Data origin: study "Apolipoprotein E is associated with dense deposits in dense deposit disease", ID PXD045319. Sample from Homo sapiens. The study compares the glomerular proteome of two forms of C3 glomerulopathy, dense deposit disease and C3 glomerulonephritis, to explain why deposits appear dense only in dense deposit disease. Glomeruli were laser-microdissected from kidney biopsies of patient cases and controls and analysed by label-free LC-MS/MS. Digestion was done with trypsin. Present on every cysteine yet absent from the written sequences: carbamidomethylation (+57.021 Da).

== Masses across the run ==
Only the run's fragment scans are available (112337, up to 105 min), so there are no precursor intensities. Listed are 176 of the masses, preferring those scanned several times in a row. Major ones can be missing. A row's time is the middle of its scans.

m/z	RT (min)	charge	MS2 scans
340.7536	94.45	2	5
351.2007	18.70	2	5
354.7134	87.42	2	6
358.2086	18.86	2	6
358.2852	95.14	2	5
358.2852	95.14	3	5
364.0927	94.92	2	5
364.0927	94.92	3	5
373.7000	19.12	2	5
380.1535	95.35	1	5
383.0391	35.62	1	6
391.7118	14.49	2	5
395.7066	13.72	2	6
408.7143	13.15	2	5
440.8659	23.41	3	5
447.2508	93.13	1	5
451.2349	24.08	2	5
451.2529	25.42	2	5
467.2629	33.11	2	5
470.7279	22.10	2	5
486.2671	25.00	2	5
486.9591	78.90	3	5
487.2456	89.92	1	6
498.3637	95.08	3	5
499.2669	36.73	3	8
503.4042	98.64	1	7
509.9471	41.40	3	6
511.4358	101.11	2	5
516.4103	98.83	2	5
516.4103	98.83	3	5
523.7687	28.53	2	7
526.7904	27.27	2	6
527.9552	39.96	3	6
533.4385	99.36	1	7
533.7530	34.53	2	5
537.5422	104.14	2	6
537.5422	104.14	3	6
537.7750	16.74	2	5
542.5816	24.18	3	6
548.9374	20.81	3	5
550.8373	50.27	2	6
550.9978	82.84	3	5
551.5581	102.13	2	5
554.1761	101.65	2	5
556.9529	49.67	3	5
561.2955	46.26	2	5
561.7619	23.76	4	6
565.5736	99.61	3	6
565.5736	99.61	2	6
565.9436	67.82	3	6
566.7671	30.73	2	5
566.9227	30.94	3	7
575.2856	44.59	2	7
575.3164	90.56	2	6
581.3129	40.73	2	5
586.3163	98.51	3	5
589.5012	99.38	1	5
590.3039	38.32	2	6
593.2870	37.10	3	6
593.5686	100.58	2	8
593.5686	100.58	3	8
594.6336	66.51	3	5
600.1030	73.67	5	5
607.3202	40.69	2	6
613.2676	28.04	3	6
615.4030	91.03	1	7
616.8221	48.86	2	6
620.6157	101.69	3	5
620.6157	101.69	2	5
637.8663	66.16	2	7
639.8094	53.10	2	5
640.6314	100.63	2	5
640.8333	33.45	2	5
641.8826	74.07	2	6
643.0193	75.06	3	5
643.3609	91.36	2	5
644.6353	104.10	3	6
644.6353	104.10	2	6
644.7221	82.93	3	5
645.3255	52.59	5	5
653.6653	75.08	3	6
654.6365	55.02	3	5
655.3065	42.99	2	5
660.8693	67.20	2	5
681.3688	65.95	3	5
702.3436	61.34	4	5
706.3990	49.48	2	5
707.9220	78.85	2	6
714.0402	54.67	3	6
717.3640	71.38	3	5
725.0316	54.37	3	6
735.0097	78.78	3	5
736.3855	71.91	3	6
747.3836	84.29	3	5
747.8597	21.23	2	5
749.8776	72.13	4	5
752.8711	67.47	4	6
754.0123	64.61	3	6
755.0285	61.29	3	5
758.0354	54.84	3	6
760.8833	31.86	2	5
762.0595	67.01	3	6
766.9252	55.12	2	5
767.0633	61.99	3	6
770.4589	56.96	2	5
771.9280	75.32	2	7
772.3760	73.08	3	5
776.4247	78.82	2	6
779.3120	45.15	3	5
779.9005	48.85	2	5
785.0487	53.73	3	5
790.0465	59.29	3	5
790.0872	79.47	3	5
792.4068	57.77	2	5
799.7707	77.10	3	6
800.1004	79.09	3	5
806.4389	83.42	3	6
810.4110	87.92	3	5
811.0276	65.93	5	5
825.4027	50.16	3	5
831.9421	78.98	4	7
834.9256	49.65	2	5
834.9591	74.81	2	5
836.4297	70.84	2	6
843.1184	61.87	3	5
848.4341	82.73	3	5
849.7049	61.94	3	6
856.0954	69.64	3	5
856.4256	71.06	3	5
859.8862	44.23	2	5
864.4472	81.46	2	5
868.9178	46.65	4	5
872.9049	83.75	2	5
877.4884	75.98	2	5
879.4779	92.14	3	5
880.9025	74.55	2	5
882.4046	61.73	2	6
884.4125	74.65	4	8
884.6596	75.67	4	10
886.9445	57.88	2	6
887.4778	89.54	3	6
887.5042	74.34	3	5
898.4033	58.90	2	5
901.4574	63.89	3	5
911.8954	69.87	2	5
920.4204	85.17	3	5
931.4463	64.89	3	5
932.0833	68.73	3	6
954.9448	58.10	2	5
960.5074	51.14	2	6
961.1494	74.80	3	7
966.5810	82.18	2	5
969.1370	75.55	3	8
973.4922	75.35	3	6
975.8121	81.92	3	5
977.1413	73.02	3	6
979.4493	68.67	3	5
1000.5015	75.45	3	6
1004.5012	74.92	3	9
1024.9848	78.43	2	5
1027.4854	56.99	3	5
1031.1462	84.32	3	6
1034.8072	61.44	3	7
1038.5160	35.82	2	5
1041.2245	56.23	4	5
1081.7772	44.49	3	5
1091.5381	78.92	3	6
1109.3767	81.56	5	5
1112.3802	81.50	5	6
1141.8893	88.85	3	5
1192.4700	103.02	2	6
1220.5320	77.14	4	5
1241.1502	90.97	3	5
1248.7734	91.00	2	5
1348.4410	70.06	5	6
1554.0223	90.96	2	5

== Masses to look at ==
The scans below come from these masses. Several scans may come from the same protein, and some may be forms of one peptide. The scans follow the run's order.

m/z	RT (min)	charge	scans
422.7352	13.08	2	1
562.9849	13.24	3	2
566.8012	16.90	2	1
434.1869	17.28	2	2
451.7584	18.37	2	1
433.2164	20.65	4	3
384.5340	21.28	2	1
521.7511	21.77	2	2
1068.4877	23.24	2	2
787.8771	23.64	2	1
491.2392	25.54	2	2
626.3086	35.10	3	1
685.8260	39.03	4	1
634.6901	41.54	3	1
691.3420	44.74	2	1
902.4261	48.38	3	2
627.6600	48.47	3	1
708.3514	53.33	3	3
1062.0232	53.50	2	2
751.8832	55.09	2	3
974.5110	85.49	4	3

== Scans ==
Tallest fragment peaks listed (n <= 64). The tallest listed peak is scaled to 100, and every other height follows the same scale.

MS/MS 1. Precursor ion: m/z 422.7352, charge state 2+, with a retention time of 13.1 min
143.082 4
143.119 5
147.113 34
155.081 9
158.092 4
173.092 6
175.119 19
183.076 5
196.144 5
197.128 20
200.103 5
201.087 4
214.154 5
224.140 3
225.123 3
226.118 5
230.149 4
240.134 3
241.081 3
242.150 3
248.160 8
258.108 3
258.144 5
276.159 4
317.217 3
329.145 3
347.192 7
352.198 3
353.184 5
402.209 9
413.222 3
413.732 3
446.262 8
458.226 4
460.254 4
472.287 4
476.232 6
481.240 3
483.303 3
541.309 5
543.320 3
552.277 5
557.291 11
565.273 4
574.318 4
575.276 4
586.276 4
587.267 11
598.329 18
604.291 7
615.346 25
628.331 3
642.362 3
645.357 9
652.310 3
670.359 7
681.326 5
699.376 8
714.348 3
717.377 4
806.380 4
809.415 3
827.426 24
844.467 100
ID: RSPSLER
Reliability: very weak, 35%
Also possible: LRDGVER [very weak, 25%]
The evidence is split between these peptides.
From: Ribonuclease 3 (DROSHA, Q9NRR4) (or a close relative), if the peptide is right
Ion assignments, assuming the first: 158.092 = y1-NH3, 175.119 = y1, 413.732 = precursor-H2O 2+, 541.309 = b5, 670.359 = b6, 844.467 = precursor
Looks chimeric with: QLQEAEK, charge 2, m/z 423.22; its peaks: 147.113 = y1, 242.150 = b2, 347.192 = y3, 476.232 = y4, 604.291 = y5, 717.377 = y6

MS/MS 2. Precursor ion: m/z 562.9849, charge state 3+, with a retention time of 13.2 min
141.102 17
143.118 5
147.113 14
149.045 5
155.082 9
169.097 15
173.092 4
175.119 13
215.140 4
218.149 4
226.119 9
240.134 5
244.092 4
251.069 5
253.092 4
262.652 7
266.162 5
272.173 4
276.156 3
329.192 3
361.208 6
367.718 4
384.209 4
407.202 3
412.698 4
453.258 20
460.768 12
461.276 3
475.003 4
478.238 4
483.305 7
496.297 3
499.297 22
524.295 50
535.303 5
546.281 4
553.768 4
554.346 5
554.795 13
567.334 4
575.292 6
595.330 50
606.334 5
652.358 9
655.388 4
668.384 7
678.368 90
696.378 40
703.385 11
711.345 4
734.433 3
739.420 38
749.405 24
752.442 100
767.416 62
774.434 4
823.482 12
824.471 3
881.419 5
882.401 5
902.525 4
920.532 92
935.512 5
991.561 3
ID: RGAPAAATAPAPTAHKAK
Reliability: very strong, 99%
From: Histone H1.10 (H1-10, Q92522)
Ion assignments: 141.102 = int AP-CO, 147.113 = y1, 155.082 = int AT-H2O, 169.097 = int AP, 173.092 = int AT, 218.149 = y2, 226.119 = int GAP, 240.134 = int APA, 262.652 = b6 2+, 266.162 = int HK, 367.718 = y7-H2O 2+, 384.209 = b9 2+, 407.202 = int PTAH, 453.258 = b5, 460.768 = y9 2+, 483.305 = y4, 496.297 = y10 2+, 524.295 = b6, 535.303 = int PTAHK, 554.346 = y5, 567.334 = a7, 575.292 = int PAPTAH, 595.330 = b7, 606.334 = int PTAHKA, 655.388 = y6, 668.384 = a8, 678.368 = b8-H2O, 696.378 = b8, 734.433 = y7-H2O, 739.420 = a9, 749.405 = b9-H2O, 752.442 = y7, 767.416 = b9, 823.482 = y8, 902.525 = y9-H2O, 920.532 = y9, 935.512 = b11, 991.561 = y10

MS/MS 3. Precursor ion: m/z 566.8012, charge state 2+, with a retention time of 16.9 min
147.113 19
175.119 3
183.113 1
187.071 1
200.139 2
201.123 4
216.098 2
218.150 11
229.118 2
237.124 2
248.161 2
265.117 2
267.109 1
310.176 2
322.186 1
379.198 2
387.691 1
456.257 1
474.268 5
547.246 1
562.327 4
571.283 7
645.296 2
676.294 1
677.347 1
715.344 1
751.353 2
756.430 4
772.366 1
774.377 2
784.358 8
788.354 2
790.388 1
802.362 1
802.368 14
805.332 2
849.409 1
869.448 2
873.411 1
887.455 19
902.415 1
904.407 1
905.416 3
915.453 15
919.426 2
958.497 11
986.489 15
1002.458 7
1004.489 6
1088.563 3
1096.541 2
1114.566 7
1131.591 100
ID: LGERN[+0.9840]GSSLAK
Reliability: very strong, 99%
From: Histone H1.10 (H1-10, Q92522)
Ion assignments: 147.113 = y1, 200.139 = y2-H2O, 201.123 = y2-NH3, 218.150 = y2, 456.257 = b4, 571.283 = b5, 677.347 = y7, 774.377 = a8, 784.358 = b8-H2O, 802.368 = b8, 887.455 = a9, 915.453 = b9, 958.497 = a10, 986.489 = b10

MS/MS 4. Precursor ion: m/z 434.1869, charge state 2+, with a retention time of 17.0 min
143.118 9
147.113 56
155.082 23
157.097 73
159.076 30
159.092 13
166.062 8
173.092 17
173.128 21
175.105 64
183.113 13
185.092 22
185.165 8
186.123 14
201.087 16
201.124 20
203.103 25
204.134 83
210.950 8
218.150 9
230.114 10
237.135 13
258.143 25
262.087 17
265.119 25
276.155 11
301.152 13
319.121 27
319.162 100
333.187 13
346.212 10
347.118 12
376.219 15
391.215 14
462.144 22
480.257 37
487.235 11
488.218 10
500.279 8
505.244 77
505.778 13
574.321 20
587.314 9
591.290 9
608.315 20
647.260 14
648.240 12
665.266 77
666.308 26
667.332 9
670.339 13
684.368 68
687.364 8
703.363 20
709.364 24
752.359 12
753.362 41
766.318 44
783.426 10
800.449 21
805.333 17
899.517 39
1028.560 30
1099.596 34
ID: TTCWDGK
Reliability: very strong, 99%
From: Complement factor H (CFH, P08603) (or a close relative)
Ion assignments: 147.113 = y1, 159.092 = imm. W, 175.105 = a2, 185.092 = b2-H2O, 186.123 = y2-H2O, 203.103 = b2, 204.134 = y2, 301.152 = y3-H2O, 319.162 = y3, 462.144 = int CWD, 487.235 = y4-H2O, 488.218 = y4-NH3, 505.244 = y4, 647.260 = y5-H2O, 648.240 = y5-NH3, 665.266 = y5, 766.318 = y6

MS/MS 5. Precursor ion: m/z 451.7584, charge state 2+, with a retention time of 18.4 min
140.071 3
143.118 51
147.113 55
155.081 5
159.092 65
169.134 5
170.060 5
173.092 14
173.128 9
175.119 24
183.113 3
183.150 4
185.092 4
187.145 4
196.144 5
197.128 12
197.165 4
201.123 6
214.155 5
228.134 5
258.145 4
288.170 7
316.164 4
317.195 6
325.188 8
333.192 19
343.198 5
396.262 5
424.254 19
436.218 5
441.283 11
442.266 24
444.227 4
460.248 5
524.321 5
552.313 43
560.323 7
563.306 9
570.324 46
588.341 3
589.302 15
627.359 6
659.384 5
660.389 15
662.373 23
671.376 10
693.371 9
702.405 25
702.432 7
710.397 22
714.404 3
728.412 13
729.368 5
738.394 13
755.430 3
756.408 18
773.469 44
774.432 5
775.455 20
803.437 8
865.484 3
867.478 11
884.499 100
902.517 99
ID: EAK[+14.0157]VQWK
Reliability: strong, 90%
From: Immunoglobulin kappa constant (IGKC, P01834) (or a close relative)
Ion assignments: 147.113 = y1, 159.092 = imm. W, 173.092 = a2, 316.164 = y2-NH3, 325.188 = b3-H2O, 333.192 = y2, 343.198 = b3, 424.254 = b4-H2O, 441.283 = int AK[+14.0157]VQ, 442.266 = b4, 444.227 = y3-NH3, 552.313 = b5-H2O, 560.323 = y4, 570.324 = b5, 702.432 = y5, 728.412 = a6, 738.394 = b6-H2O, 756.408 = b6, 773.469 = y6

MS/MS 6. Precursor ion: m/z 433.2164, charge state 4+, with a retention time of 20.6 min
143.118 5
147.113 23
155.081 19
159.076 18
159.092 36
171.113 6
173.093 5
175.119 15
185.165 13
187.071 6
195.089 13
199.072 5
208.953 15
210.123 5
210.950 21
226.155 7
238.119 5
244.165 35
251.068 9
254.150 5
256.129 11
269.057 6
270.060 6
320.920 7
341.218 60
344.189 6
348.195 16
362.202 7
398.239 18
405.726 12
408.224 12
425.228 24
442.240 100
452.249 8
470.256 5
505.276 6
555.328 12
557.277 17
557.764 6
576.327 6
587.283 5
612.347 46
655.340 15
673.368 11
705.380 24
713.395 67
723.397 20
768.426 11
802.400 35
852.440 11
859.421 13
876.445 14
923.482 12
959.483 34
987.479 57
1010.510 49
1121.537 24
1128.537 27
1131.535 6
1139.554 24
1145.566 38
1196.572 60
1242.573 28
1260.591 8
ID: RITCRN[+0.9840]GQWSEPPK
Reliability: strong, 90%
From: Complement factor H (CFH, P08603) (or a close relative)
Ion assignments: 147.113 = y1, 159.092 = imm. W, 171.113 = y3 2+, 226.155 = y2-H2O, 244.165 = y2, 341.218 = y3, 344.189 = b5 2+, 452.249 = y4-H2O, 470.256 = y4, 587.283 = b9 2+, 802.400 = b6, 859.421 = b7, 959.483 = a8, 987.479 = b8, 1242.573 = b10-H2O, 1260.591 = b10

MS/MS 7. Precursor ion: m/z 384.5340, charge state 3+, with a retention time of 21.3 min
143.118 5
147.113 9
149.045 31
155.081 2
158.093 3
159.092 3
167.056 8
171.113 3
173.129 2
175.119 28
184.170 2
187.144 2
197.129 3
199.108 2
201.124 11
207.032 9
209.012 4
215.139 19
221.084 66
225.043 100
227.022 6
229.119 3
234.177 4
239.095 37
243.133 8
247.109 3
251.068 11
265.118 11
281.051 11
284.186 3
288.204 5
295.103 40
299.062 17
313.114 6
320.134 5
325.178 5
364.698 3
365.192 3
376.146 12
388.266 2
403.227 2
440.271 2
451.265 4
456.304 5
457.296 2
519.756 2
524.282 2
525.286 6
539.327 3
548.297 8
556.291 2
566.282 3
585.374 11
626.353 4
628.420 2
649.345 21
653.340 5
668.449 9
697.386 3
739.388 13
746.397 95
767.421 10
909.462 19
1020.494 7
ID: LEYPTCAK[+14.0157]R
Reliability: strong, 90%
From: Complement factor H (CFH, P08603) (or a close relative)
Ion assignments: 158.093 = y1-NH3, 175.119 = y1, 215.139 = a2, 243.133 = b2, 325.178 = y5 2+, 364.698 = y6-H2O 2+, 365.192 = y6-NH3 2+, 388.266 = y3, 519.756 = y8 2+, 548.297 = y4, 649.345 = y5, 746.397 = y6, 909.462 = y7, 1020.494 = y8-H2O

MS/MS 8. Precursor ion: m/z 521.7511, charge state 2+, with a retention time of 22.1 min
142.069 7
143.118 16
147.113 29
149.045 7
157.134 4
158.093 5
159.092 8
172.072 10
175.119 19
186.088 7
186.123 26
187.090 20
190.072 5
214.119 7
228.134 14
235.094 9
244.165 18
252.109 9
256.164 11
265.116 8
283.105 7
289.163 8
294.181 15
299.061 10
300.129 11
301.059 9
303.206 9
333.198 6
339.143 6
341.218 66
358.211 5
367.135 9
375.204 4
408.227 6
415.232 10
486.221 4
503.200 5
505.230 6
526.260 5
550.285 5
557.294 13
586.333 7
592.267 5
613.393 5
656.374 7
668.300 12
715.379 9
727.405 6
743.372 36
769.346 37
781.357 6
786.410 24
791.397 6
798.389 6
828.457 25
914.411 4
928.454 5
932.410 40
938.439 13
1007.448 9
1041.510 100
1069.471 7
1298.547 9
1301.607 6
Compared with scan 6, the neutral mass is about 687.35 Da lighter. Recurring here: that scan's y1, y2 and y3. Moved by the same mass: scan 6's b7 to 172.072 (b2 here), b8 to 300.129 (b3 here).
ID: NGQWSEPPK
Reliability: very strong, 99%
From: Complement factor H (CFH, P08603) (or a close relative)
Ion assignments: 147.113 = y1, 159.092 = imm. W, 172.072 = b2, 244.165 = y2, 283.105 = b3-NH3, 300.129 = b3, 341.218 = y3, 557.294 = y5, 743.372 = y6, 928.454 = y8
Looks chimeric with: NVTAIQGPGGK, charge 2, m/z 521.29; its peaks: 214.119 = b2, 358.211 = y4, 415.232 = y5, 656.374 = y7, 727.405 = y8, 828.457 = y9

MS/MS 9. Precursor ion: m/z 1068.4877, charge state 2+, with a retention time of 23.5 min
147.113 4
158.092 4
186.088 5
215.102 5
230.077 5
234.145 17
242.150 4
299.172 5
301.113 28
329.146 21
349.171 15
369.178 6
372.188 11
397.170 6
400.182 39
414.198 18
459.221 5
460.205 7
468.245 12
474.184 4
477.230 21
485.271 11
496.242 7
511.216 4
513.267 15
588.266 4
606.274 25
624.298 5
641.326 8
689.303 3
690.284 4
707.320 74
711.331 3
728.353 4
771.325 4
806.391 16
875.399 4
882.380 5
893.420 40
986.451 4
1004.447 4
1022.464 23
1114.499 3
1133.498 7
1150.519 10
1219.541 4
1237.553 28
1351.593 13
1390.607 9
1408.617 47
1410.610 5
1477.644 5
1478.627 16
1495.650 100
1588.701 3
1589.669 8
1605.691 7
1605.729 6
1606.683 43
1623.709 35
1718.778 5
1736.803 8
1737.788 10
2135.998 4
ID: VDNALQSGNSQESVTEQDSK
Reliability: very strong, 99%
From: Immunoglobulin kappa constant (IGKC, P01834) (or a close relative)
Ion assignments: 147.113 = y1, 158.092 = int NA-CO, 186.088 = int NA, 215.102 = b2, 230.077 = int DN, 234.145 = y2, 242.150 = int LQ, 299.172 = int NAL, 301.113 = int DNA, 329.146 = b3, 349.171 = y3, 372.188 = a4, 400.182 = b4, 414.198 = int DNAL, 459.221 = y4-H2O, 460.205 = y4-NH3, 474.184 = int TEQD, 477.230 = y4, 485.271 = a5, 496.242 = b5-NH3, 513.267 = b5, 588.266 = y5-H2O, 606.274 = y5, 624.298 = b6-NH3, 641.326 = b6, 689.303 = y6-H2O, 707.320 = y6, 711.331 = b7-NH3, 728.353 = b7, 806.391 = y7, 893.420 = y8, 986.451 = b10, 1004.447 = y9-H2O, 1022.464 = y9, 1133.498 = y10-NH3, 1150.519 = y10, 1219.541 = y11-H2O, 1237.553 = y11, 1351.593 = y12, 1390.607 = y13-H2O, 1408.617 = y13, 1477.644 = y14-H2O, 1478.627 = y14-NH3, 1495.650 = y14, 1605.691 = y15-H2O, 1606.683 = y15-NH3, 1623.709 = y15, 1718.778 = y16-H2O, 1736.803 = y16

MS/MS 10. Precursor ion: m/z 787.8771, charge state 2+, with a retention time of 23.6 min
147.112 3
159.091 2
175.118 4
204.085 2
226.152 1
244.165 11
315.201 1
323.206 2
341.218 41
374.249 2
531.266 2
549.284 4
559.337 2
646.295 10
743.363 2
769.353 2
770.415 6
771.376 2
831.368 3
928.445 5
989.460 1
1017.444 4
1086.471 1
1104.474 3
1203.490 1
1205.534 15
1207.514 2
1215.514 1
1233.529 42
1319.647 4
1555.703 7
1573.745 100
ID: ITCRN[+0.9840]GQWSEPPK isolated at M+1
Reliability: strong, 90%
From: Complement factor H (CFH, P08603) (or a close relative)
Ion assignments: 147.112 = y1, 159.091 = imm. W, 226.152 = y2-H2O, 244.165 = y2, 323.206 = y3-H2O, 341.218 = y3, 531.266 = b4, 646.295 = b5, 743.363 = y6, 831.368 = b7, 928.445 = y8, 989.460 = a8, 1017.444 = b8, 1086.471 = b9-H2O, 1104.474 = b9, 1205.534 = a10, 1215.514 = b10-H2O, 1233.529 = b10

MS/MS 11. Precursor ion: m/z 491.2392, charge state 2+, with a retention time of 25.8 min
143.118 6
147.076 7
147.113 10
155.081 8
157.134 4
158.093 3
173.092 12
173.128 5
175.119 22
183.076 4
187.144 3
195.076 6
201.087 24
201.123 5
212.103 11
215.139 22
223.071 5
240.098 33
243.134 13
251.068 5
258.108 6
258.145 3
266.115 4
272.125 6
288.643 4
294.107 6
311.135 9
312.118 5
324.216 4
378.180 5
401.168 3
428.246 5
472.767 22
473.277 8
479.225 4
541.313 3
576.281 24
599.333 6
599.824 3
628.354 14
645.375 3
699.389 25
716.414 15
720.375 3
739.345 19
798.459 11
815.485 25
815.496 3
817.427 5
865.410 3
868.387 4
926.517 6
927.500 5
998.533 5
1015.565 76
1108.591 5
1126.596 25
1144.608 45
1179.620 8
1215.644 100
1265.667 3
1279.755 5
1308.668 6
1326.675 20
Compared with scan 7, this peptide measures about 170.12 Da lighter. Recurring here: that scan's b2. Shifted by that mass: scan 7's y4 to 378.180 (y3 here), y5 to 479.225 (y4 here), y6 to 576.281 (y5 here), y7 to 739.345 (y6 here).
ID: LEYPTCAK
Reliability: strong, 90%
From: Complement factor H (CFH, P08603) (or a close relative)
Ion assignments: 147.113 = y1, 201.123 = y2-NH3, 215.139 = a2, 243.134 = b2, 288.643 = y5 2+, 378.180 = y3, 479.225 = y4, 576.281 = y5, 739.345 = y6, 868.387 = y7

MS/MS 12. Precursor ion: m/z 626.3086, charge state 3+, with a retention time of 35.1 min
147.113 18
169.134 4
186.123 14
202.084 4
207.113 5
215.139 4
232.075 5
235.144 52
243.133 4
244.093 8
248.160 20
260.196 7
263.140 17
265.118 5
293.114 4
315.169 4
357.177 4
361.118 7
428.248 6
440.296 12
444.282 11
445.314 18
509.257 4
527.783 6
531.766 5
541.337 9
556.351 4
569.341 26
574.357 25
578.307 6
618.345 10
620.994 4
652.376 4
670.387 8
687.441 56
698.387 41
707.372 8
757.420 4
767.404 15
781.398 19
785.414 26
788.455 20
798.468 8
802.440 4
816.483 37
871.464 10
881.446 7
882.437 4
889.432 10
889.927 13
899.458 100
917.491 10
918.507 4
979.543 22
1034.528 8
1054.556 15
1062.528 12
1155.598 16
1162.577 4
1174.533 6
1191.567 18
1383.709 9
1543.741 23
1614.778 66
ID: VYACEVTHQ[+0.9840]GLSSPVTK
Reliability: very strong, 99%
From: Immunoglobulin kappa constant (IGKC, P01834) (or a close relative)
Ion assignments: 147.113 = y1, 235.144 = a2, 248.160 = y2, 263.140 = b2, 361.118 = int ACE, 444.282 = y4, 527.783 = y10 2+, 578.307 = y11 2+, 618.345 = y6, 788.455 = y8, 889.432 = y16 2+, 889.927 = y16 2+ isotope, 917.491 = y9, 1054.556 = y10, 1155.598 = y11, 1383.709 = y13, 1543.741 = y14, 1614.778 = y15

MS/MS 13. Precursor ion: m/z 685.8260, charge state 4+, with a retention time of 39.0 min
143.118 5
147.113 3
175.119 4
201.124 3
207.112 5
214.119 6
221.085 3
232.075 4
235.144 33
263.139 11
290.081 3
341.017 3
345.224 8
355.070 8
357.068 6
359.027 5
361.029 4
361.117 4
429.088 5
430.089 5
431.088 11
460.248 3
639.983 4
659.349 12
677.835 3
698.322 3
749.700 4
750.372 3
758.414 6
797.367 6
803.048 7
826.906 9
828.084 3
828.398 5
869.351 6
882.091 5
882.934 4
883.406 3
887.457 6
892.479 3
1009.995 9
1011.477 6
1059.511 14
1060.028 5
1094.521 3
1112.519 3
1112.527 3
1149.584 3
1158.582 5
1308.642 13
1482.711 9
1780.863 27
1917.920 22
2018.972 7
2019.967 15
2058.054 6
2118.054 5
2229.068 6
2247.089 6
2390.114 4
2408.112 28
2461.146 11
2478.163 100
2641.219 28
Compared with scan 12, this peptide measures about 863.37 Da heavier. Recurring here: that scan's b2. Moved by the same mass, divided by the ion's charge: scan 12's y9 to 1780.863 (y16 here), y10 to 1917.920 (y17 here), y11 to 2018.972 (y18 here), y11 2+ to 1009.995 (y18 2+ here), y13 to 2247.089 (y20 here).
ID: VYACEVTHQGLSSPVTK[+14.0157]SFNRGEC
Reliability: strong, 90%
From: Immunoglobulin kappa constant (IGKC, P01834) (or a close relative)
Ion assignments: 201.124 = int VT, 232.075 = int AC, 235.144 = a2, 263.139 = b2, 290.081 = y2-H2O, 361.117 = int ACE, 639.983 = y17 3+, 749.700 = y20 3+, 803.048 = y21 3+, 826.906 = y15 2+, 869.351 = y7, 1009.995 = y18 2+, 1011.477 = y8, 1059.511 = y19 2+, 1094.521 = y9-H2O, 1112.519 = y9, 1308.642 = y11, 1482.711 = y13, 1780.863 = y16, 1917.920 = y17, 2018.972 = y18, 2019.967 = y18 isotope, 2118.054 = y19, 2229.068 = y20-H2O, 2247.089 = y20, 2390.114 = y21-NH3, 2461.146 = y22-NH3, 2478.163 = y22, 2641.219 = y23

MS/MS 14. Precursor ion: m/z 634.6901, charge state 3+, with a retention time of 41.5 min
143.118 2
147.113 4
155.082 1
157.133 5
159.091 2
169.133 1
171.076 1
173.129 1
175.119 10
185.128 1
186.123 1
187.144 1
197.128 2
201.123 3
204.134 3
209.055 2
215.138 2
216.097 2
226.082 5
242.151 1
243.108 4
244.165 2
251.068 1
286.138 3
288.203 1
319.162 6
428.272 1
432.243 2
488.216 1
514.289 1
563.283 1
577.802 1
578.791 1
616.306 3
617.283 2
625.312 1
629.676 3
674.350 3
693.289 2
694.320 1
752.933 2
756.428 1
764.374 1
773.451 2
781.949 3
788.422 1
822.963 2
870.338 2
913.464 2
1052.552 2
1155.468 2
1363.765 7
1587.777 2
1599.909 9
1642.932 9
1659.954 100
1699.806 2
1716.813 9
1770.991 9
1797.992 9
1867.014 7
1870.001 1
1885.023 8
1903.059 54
ID: NQPGK[+14.0157]YSQLVVETIRR
Reliability: weak, 40%
From: Histone H1.10 (H1-10, Q92522), if the peptide is right
Ion assignments: 155.082 = int PG, 175.119 = y1, 187.144 = int TI-CO, 197.128 = int TI-H2O, 215.138 = int TI, 216.097 = int SQ, 226.082 = b2-NH3, 242.151 = int QL, 243.108 = b2, 756.428 = y6-NH3, 773.451 = y6, 781.949 = y13 2+, 1363.765 = y11, 1642.932 = y14-NH3, 1659.954 = y14, 1770.991 = y15-NH3

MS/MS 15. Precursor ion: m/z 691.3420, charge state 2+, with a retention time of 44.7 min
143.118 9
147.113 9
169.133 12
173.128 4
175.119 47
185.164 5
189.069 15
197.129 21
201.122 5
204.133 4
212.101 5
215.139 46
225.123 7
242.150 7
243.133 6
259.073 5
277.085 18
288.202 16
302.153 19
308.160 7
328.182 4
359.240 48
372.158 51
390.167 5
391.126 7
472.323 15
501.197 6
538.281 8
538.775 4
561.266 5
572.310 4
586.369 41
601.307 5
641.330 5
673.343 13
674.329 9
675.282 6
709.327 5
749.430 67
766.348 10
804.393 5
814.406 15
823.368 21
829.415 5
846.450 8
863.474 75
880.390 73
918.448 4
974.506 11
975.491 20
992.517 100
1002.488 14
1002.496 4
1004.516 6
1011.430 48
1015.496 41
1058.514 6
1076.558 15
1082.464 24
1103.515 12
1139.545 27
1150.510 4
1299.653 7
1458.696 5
ID: EIM[+15.9949]ENYNIALR
Reliability: very strong, 99%
From: Complement factor H (CFH, P08603) (or a close relative)
Ion assignments: 175.119 = y1, 215.139 = a2, 225.123 = b2-H2O, 243.133 = b2, 259.073 = int M[+15.9949]E-H2O, 277.085 = int M[+15.9949]E, 288.202 = y2, 359.240 = y3, 372.158 = b3-H2O, 390.167 = b3, 391.126 = int M[+15.9949]EN, 472.323 = y4, 501.197 = b4-H2O, 586.369 = y5, 749.430 = y6, 846.450 = y7-NH3, 863.474 = y7, 974.506 = y8-H2O, 975.491 = y8-NH3, 992.517 = y8, 1139.545 = y9

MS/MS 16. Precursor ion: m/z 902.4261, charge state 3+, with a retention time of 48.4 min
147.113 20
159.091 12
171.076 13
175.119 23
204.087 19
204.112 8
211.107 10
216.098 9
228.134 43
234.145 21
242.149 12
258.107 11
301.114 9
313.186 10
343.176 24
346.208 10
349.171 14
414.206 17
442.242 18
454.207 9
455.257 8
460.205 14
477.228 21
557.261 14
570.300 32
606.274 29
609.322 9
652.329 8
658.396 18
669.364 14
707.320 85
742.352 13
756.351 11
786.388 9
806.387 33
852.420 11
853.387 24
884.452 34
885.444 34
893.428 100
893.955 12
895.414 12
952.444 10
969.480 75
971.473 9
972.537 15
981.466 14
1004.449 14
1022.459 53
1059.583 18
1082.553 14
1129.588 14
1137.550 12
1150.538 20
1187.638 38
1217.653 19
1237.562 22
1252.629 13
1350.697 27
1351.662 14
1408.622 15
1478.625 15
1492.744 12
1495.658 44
Compared with scan 9, this peptide measures about 569.30 Da heavier. Shared peaks include that scan's y6, y7, y8, y9, y10, y11, y13 and y14. Shifted by that mass: scan 9's b4 to 969.480 (b8 here), b5 to 1082.553 (b9 here).
ID: VQWK[+27.9949]VDNALQSGNSQESVTEQDSK
Reliability: strong, 90%
From: Immunoglobulin kappa constant (IGKC, P01834) (or a close relative)
Ion assignments: 147.113 = y1, 159.091 = imm. W, 211.107 = b2-NH3, 216.098 = int QS, 228.134 = b2, 234.145 = y2, 242.149 = int LQ, 258.107 = int QE, 301.114 = int DNA, 313.186 = int ALQ, 343.176 = int WK[+27.9949], 349.171 = y3, 414.206 = b3, 442.242 = int WK[+27.9949]V, 460.205 = y4-NH3, 477.228 = y4, 570.300 = b4, 606.274 = y5, 669.364 = b5, 707.320 = y6, 806.387 = y7, 893.428 = y8, 895.414 = y17-H2O 2+, 952.444 = b8-NH3, 969.480 = b8, 1004.449 = y9-H2O, 1022.459 = y9, 1082.553 = b9, 1137.550 = y21-H2O 2+, 1150.538 = y10, 1237.562 = y11, 1408.622 = y13, 1478.625 = y14-NH3, 1495.658 = y14

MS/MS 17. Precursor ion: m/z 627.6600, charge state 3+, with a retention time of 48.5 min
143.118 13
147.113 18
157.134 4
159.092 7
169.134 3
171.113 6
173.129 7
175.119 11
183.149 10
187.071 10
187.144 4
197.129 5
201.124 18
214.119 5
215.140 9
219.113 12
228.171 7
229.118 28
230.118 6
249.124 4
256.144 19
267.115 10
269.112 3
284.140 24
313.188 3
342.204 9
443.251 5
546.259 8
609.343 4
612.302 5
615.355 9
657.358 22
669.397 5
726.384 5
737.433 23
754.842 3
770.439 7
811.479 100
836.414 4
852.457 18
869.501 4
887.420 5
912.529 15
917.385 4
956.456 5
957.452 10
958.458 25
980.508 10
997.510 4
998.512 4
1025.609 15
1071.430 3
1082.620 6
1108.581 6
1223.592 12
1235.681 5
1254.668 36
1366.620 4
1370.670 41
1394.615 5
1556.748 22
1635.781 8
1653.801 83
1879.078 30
ID: KVPWFDQQN[+0.9840]GRTYLK
Reliability: very strong, 98%
From: Histone H1.10 (H1-10, Q92522)
Ion assignments: 147.113 = y1, 159.092 = imm. W, 228.171 = b2, 612.302 = y10 2+, 737.433 = y6, 852.457 = y7, 980.508 = y8, 1108.581 = y9, 1223.592 = y10, 1370.670 = y11, 1556.748 = y12, 1635.781 = y13-H2O, 1653.801 = y13

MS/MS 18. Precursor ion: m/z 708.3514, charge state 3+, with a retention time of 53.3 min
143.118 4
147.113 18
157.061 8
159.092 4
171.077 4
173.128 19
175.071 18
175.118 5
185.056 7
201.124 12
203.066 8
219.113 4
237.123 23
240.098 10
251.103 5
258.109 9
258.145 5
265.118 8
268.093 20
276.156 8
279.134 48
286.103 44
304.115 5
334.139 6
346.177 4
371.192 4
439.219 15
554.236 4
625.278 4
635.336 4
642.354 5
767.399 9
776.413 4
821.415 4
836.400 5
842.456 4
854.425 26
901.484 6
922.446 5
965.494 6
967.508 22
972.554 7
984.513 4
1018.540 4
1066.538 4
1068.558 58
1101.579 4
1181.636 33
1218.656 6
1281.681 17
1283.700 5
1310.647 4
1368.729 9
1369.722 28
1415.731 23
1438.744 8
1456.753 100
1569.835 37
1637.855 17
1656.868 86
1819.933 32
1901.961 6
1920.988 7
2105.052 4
ID: DSTYSLSSTLTLSK[+14.0157]ADYEK
Reliability: strong, 90%
From: Immunoglobulin kappa constant (IGKC, P01834) (or a close relative)
Ion assignments: 147.113 = y1, 173.128 = int SL-CO, 175.071 = a2, 185.056 = b2-H2O, 201.124 = int SL, 203.066 = b2, 237.123 = int TY-CO, 251.103 = int YS, 258.145 = y2-H2O, 265.118 = int TY, 276.156 = y2, 286.103 = b3-H2O, 304.115 = b3, 439.219 = y3, 625.278 = y5, 767.399 = y6, 854.425 = y7, 967.508 = y8, 1068.558 = y9, 1181.636 = y10, 1369.722 = y12, 1438.744 = y13-H2O, 1456.753 = y13, 1569.835 = y14, 1656.868 = y15, 1819.933 = y16, 1920.988 = y17

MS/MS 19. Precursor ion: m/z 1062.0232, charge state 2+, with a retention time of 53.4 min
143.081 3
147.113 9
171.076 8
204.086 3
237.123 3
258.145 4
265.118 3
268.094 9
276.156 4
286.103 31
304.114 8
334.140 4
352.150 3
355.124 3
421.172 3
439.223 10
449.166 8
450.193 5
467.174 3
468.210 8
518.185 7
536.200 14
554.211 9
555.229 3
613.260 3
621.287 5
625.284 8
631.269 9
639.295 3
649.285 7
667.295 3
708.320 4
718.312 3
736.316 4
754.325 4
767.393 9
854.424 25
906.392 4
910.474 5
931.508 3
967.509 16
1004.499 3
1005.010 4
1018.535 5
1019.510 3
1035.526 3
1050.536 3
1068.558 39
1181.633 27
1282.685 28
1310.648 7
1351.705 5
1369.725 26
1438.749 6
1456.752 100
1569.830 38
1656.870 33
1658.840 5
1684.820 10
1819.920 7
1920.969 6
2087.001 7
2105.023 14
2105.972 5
Same neutral mass as scan 18, at another charge and at about the same time. The peaks in common include that scan's y8, y9, y10, y12, y13, y15, y16 and y17.
ID: DSTYSLSSTLTLSK[+14.0157]ADYEK
Reliability: moderate, 75%
Also possible: DSTYSLSSTLTLSKAD[+14.0157]YEK [very weak, 10%]
Localization is not certain.
From: Immunoglobulin kappa constant (IGKC, P01834) (or a close relative)
Ion assignments, assuming the first: 147.113 = y1, 237.123 = int TY-CO, 258.145 = y2-H2O, 265.118 = int TY, 276.156 = y2, 286.103 = b3-H2O, 304.114 = b3, 334.140 = int STY-H2O, 352.150 = int STY, 439.223 = y3, 449.166 = b4-H2O, 467.174 = b4, 536.200 = b5-H2O, 554.211 = b5, 625.284 = y5, 639.295 = a6, 649.285 = b6-H2O, 667.295 = b6, 736.316 = b7-H2O, 754.325 = b7, 767.393 = y6, 854.424 = y7, 910.474 = y16 2+, 967.509 = y8, 1004.499 = y18 2+, 1050.536 = y9-H2O, 1068.558 = y9, 1181.633 = y10, 1282.685 = y11, 1351.705 = y12-H2O, 1369.725 = y12, 1438.749 = y13-H2O, 1456.752 = y13, 1656.870 = y15, 1684.820 = b16, 1819.920 = y16, 1920.969 = y17

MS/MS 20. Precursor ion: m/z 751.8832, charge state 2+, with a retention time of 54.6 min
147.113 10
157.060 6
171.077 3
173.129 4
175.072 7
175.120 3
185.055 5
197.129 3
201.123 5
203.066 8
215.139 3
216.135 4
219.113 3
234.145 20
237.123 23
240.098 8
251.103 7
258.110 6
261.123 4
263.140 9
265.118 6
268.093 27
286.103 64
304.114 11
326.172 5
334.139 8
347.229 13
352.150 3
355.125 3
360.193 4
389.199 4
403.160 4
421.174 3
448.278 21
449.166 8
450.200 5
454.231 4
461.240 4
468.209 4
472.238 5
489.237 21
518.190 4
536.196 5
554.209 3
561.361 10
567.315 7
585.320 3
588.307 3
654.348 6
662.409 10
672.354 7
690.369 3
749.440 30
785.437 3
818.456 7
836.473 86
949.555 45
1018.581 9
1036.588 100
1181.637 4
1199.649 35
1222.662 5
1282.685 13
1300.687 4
Relative to scan 18, the neutral mass is about 620.28 Da lighter. Recurring here: scan 18's b2, b3 and y1. Shifted by that mass: that scan's y7 to 234.145 (y2 here), y8 to 347.229 (y3 here), y9 to 448.278 (y4 here), y10 to 561.361 (y5 here), y12 to 749.440 (y7 here).
ID: DSTYSLSSTLTLSK
Reliability: very strong, 99%
From: Immunoglobulin kappa constant (IGKC, P01834) (or a close relative)
Ion assignments: 147.113 = y1, 173.129 = int SL-CO, 175.072 = a2, 185.055 = b2-H2O, 197.129 = int TL-H2O, 201.123 = int SL, 203.066 = b2, 215.139 = int TL, 216.135 = y2-H2O, 234.145 = y2, 237.123 = int TY-CO, 251.103 = int YS, 265.118 = int TY, 286.103 = b3-H2O, 304.114 = b3, 334.139 = int STY-H2O, 347.229 = y3, 352.150 = int STY, 448.278 = y4, 449.166 = b4-H2O, 536.196 = b5-H2O, 554.209 = b5, 561.361 = y5, 662.409 = y6, 749.440 = y7, 818.456 = y8-H2O, 836.473 = y8, 949.555 = y9, 1018.581 = y10-H2O, 1036.588 = y10, 1181.637 = y11-H2O, 1199.649 = y11, 1282.685 = y12-H2O

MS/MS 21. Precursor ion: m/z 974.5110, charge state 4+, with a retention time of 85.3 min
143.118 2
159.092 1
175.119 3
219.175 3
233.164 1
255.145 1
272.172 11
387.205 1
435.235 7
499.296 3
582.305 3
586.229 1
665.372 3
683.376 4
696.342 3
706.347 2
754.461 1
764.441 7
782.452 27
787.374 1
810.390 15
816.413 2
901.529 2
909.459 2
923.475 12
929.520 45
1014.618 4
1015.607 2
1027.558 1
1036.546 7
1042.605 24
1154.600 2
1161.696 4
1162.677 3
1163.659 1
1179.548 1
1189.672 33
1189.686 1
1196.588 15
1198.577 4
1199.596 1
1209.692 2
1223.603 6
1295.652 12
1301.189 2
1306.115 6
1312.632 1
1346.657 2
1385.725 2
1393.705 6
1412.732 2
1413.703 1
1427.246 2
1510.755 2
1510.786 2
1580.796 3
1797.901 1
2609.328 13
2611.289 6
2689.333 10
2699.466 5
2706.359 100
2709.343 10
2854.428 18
ID: not identified

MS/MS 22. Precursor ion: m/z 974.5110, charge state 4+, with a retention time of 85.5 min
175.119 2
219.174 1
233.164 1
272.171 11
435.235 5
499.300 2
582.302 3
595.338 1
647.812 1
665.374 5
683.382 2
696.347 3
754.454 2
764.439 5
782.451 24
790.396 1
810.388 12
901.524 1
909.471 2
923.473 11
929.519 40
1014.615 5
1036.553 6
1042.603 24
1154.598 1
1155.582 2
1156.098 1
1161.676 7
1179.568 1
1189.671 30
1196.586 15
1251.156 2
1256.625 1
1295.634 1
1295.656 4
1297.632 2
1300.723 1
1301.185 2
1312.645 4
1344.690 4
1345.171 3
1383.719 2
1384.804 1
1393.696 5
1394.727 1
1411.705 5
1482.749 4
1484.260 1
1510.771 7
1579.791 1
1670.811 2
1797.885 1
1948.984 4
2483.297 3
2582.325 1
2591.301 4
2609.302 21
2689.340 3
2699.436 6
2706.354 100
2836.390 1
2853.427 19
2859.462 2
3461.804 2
ID: RTVAAPSVFIFPPSDEQLK[+14.0157]SGTASVVCLLNNFYPR
Reliability: moderate, 75%
Also possible: RTVAAPSVFIFPPSDE[+14.0157]QLKSGTASVVCLLNNFYPR [very weak, 10%]
Localization is not certain.
From: Immunoglobulin kappa constant (IGKC, P01834)
Ion assignments, assuming the first: 175.119 = y1, 272.171 = y2, 435.235 = y3, 499.300 = b5, 582.302 = y4, 595.338 = b11 2+, 665.374 = b7-H2O, 683.382 = b7, 696.347 = y5, 754.454 = a8, 764.439 = b8-H2O, 782.451 = b8, 810.388 = y6, 901.524 = a9, 923.473 = y7, 929.519 = b9, 1014.615 = a10, 1036.553 = y8, 1042.603 = b10, 1161.676 = a11, 1179.568 = y9-NH3, 1189.671 = b11, 1196.586 = y9, 1251.156 = b24 2+, 1256.625 = y22 2+, 1295.656 = y10, 1345.171 = y24-NH3 2+, 1394.727 = y11, 1797.885 = y16, 2483.297 = b24-H2O, 2591.301 = y23-H2O, 2609.302 = y23, 2689.340 = y24-NH3, 2699.436 = b26, 2706.354 = y24, 2836.390 = y25-NH3, 2853.427 = y25, 2859.462 = b27

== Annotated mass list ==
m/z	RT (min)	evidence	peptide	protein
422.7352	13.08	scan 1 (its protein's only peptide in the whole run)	RSPSLER (only a guess)	DROSHA (or a close relative), if the peptide is right (rests on one peptide)
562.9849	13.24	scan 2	RGAPAAATAPAPTAHKAK	H1-10
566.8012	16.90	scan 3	LGERN[+0.9840]GSSLAK	H1-10
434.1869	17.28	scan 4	TTCWDGK	CFH (or a close relative)
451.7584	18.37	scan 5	EAK[+14.0157]VQWK	IGKC (or a close relative)
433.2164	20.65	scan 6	RITCRN[+0.9840]GQWSEPPK	CFH (or a close relative)
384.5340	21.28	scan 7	LEYPTCAK[+14.0157]R	CFH (or a close relative)
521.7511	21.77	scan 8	NGQWSEPPK	CFH (or a close relative)
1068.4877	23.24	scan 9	VDNALQSGNSQESVTEQDSK	IGKC (or a close relative)
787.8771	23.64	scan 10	ITCRN[+0.9840]GQWSEPPK isolated at M+1	CFH (or a close relative)
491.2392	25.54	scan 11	LEYPTCAK	CFH (or a close relative)
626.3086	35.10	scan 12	VYACEVTHQ[+0.9840]GLSSPVTK	IGKC (or a close relative)
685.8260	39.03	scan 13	VYACEVTHQGLSSPVTK[+14.0157]SFNRGEC	IGKC (or a close relative)
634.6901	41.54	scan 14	NQPGK[+14.0157]YSQLVVETIRR (only a guess)	H1-10, if the peptide is right
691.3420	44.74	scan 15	EIM[+15.9949]ENYNIALR	CFH (or a close relative)
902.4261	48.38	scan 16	VQWK[+27.9949]VDNALQSGNSQESVTEQDSK	IGKC (or a close relative)
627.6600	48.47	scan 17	KVPWFDQQN[+0.9840]GRTYLK	H1-10
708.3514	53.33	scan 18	DSTYSLSSTLTLSK[+14.0157]ADYEK	IGKC (or a close relative)
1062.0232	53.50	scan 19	DSTYSLSSTLTLSK[+14.0157]ADYEK (site uncertain)	IGKC (or a close relative)
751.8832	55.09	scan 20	DSTYSLSSTLTLSK	IGKC (or a close relative)
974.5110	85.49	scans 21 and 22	RTVAAPSVFIFPPSDEQLK[+14.0157]SGTASVVCLLNNFYPR (site uncertain)	IGKC

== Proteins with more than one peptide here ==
- Scans 2, 3 and 17: 3 peptides of Histone H1.10 (H1-10, Q92522). These scans cover residues 59-69, 76-90 and 128-145 of its 213 residues. Scan 14 may belong here too.
- Scans 4, 6, 7, 8, 10, 11 and 15: 7 peptides of Complement factor H (CFH, P08603). These scans cover residues 1149-1162, 1172-1182 and 1216-1231 of its 1231 residues. Each could also come from a close relative.
- Scans 5, 9, 12, 13, 16, 18, 19, 20 and 22: 8 peptides of Immunoglobulin kappa constant (IGKC, P01834). These scans cover residues 1-81 and 84-107 of its 107 residues. 7 of the peptides could also come from a close relative.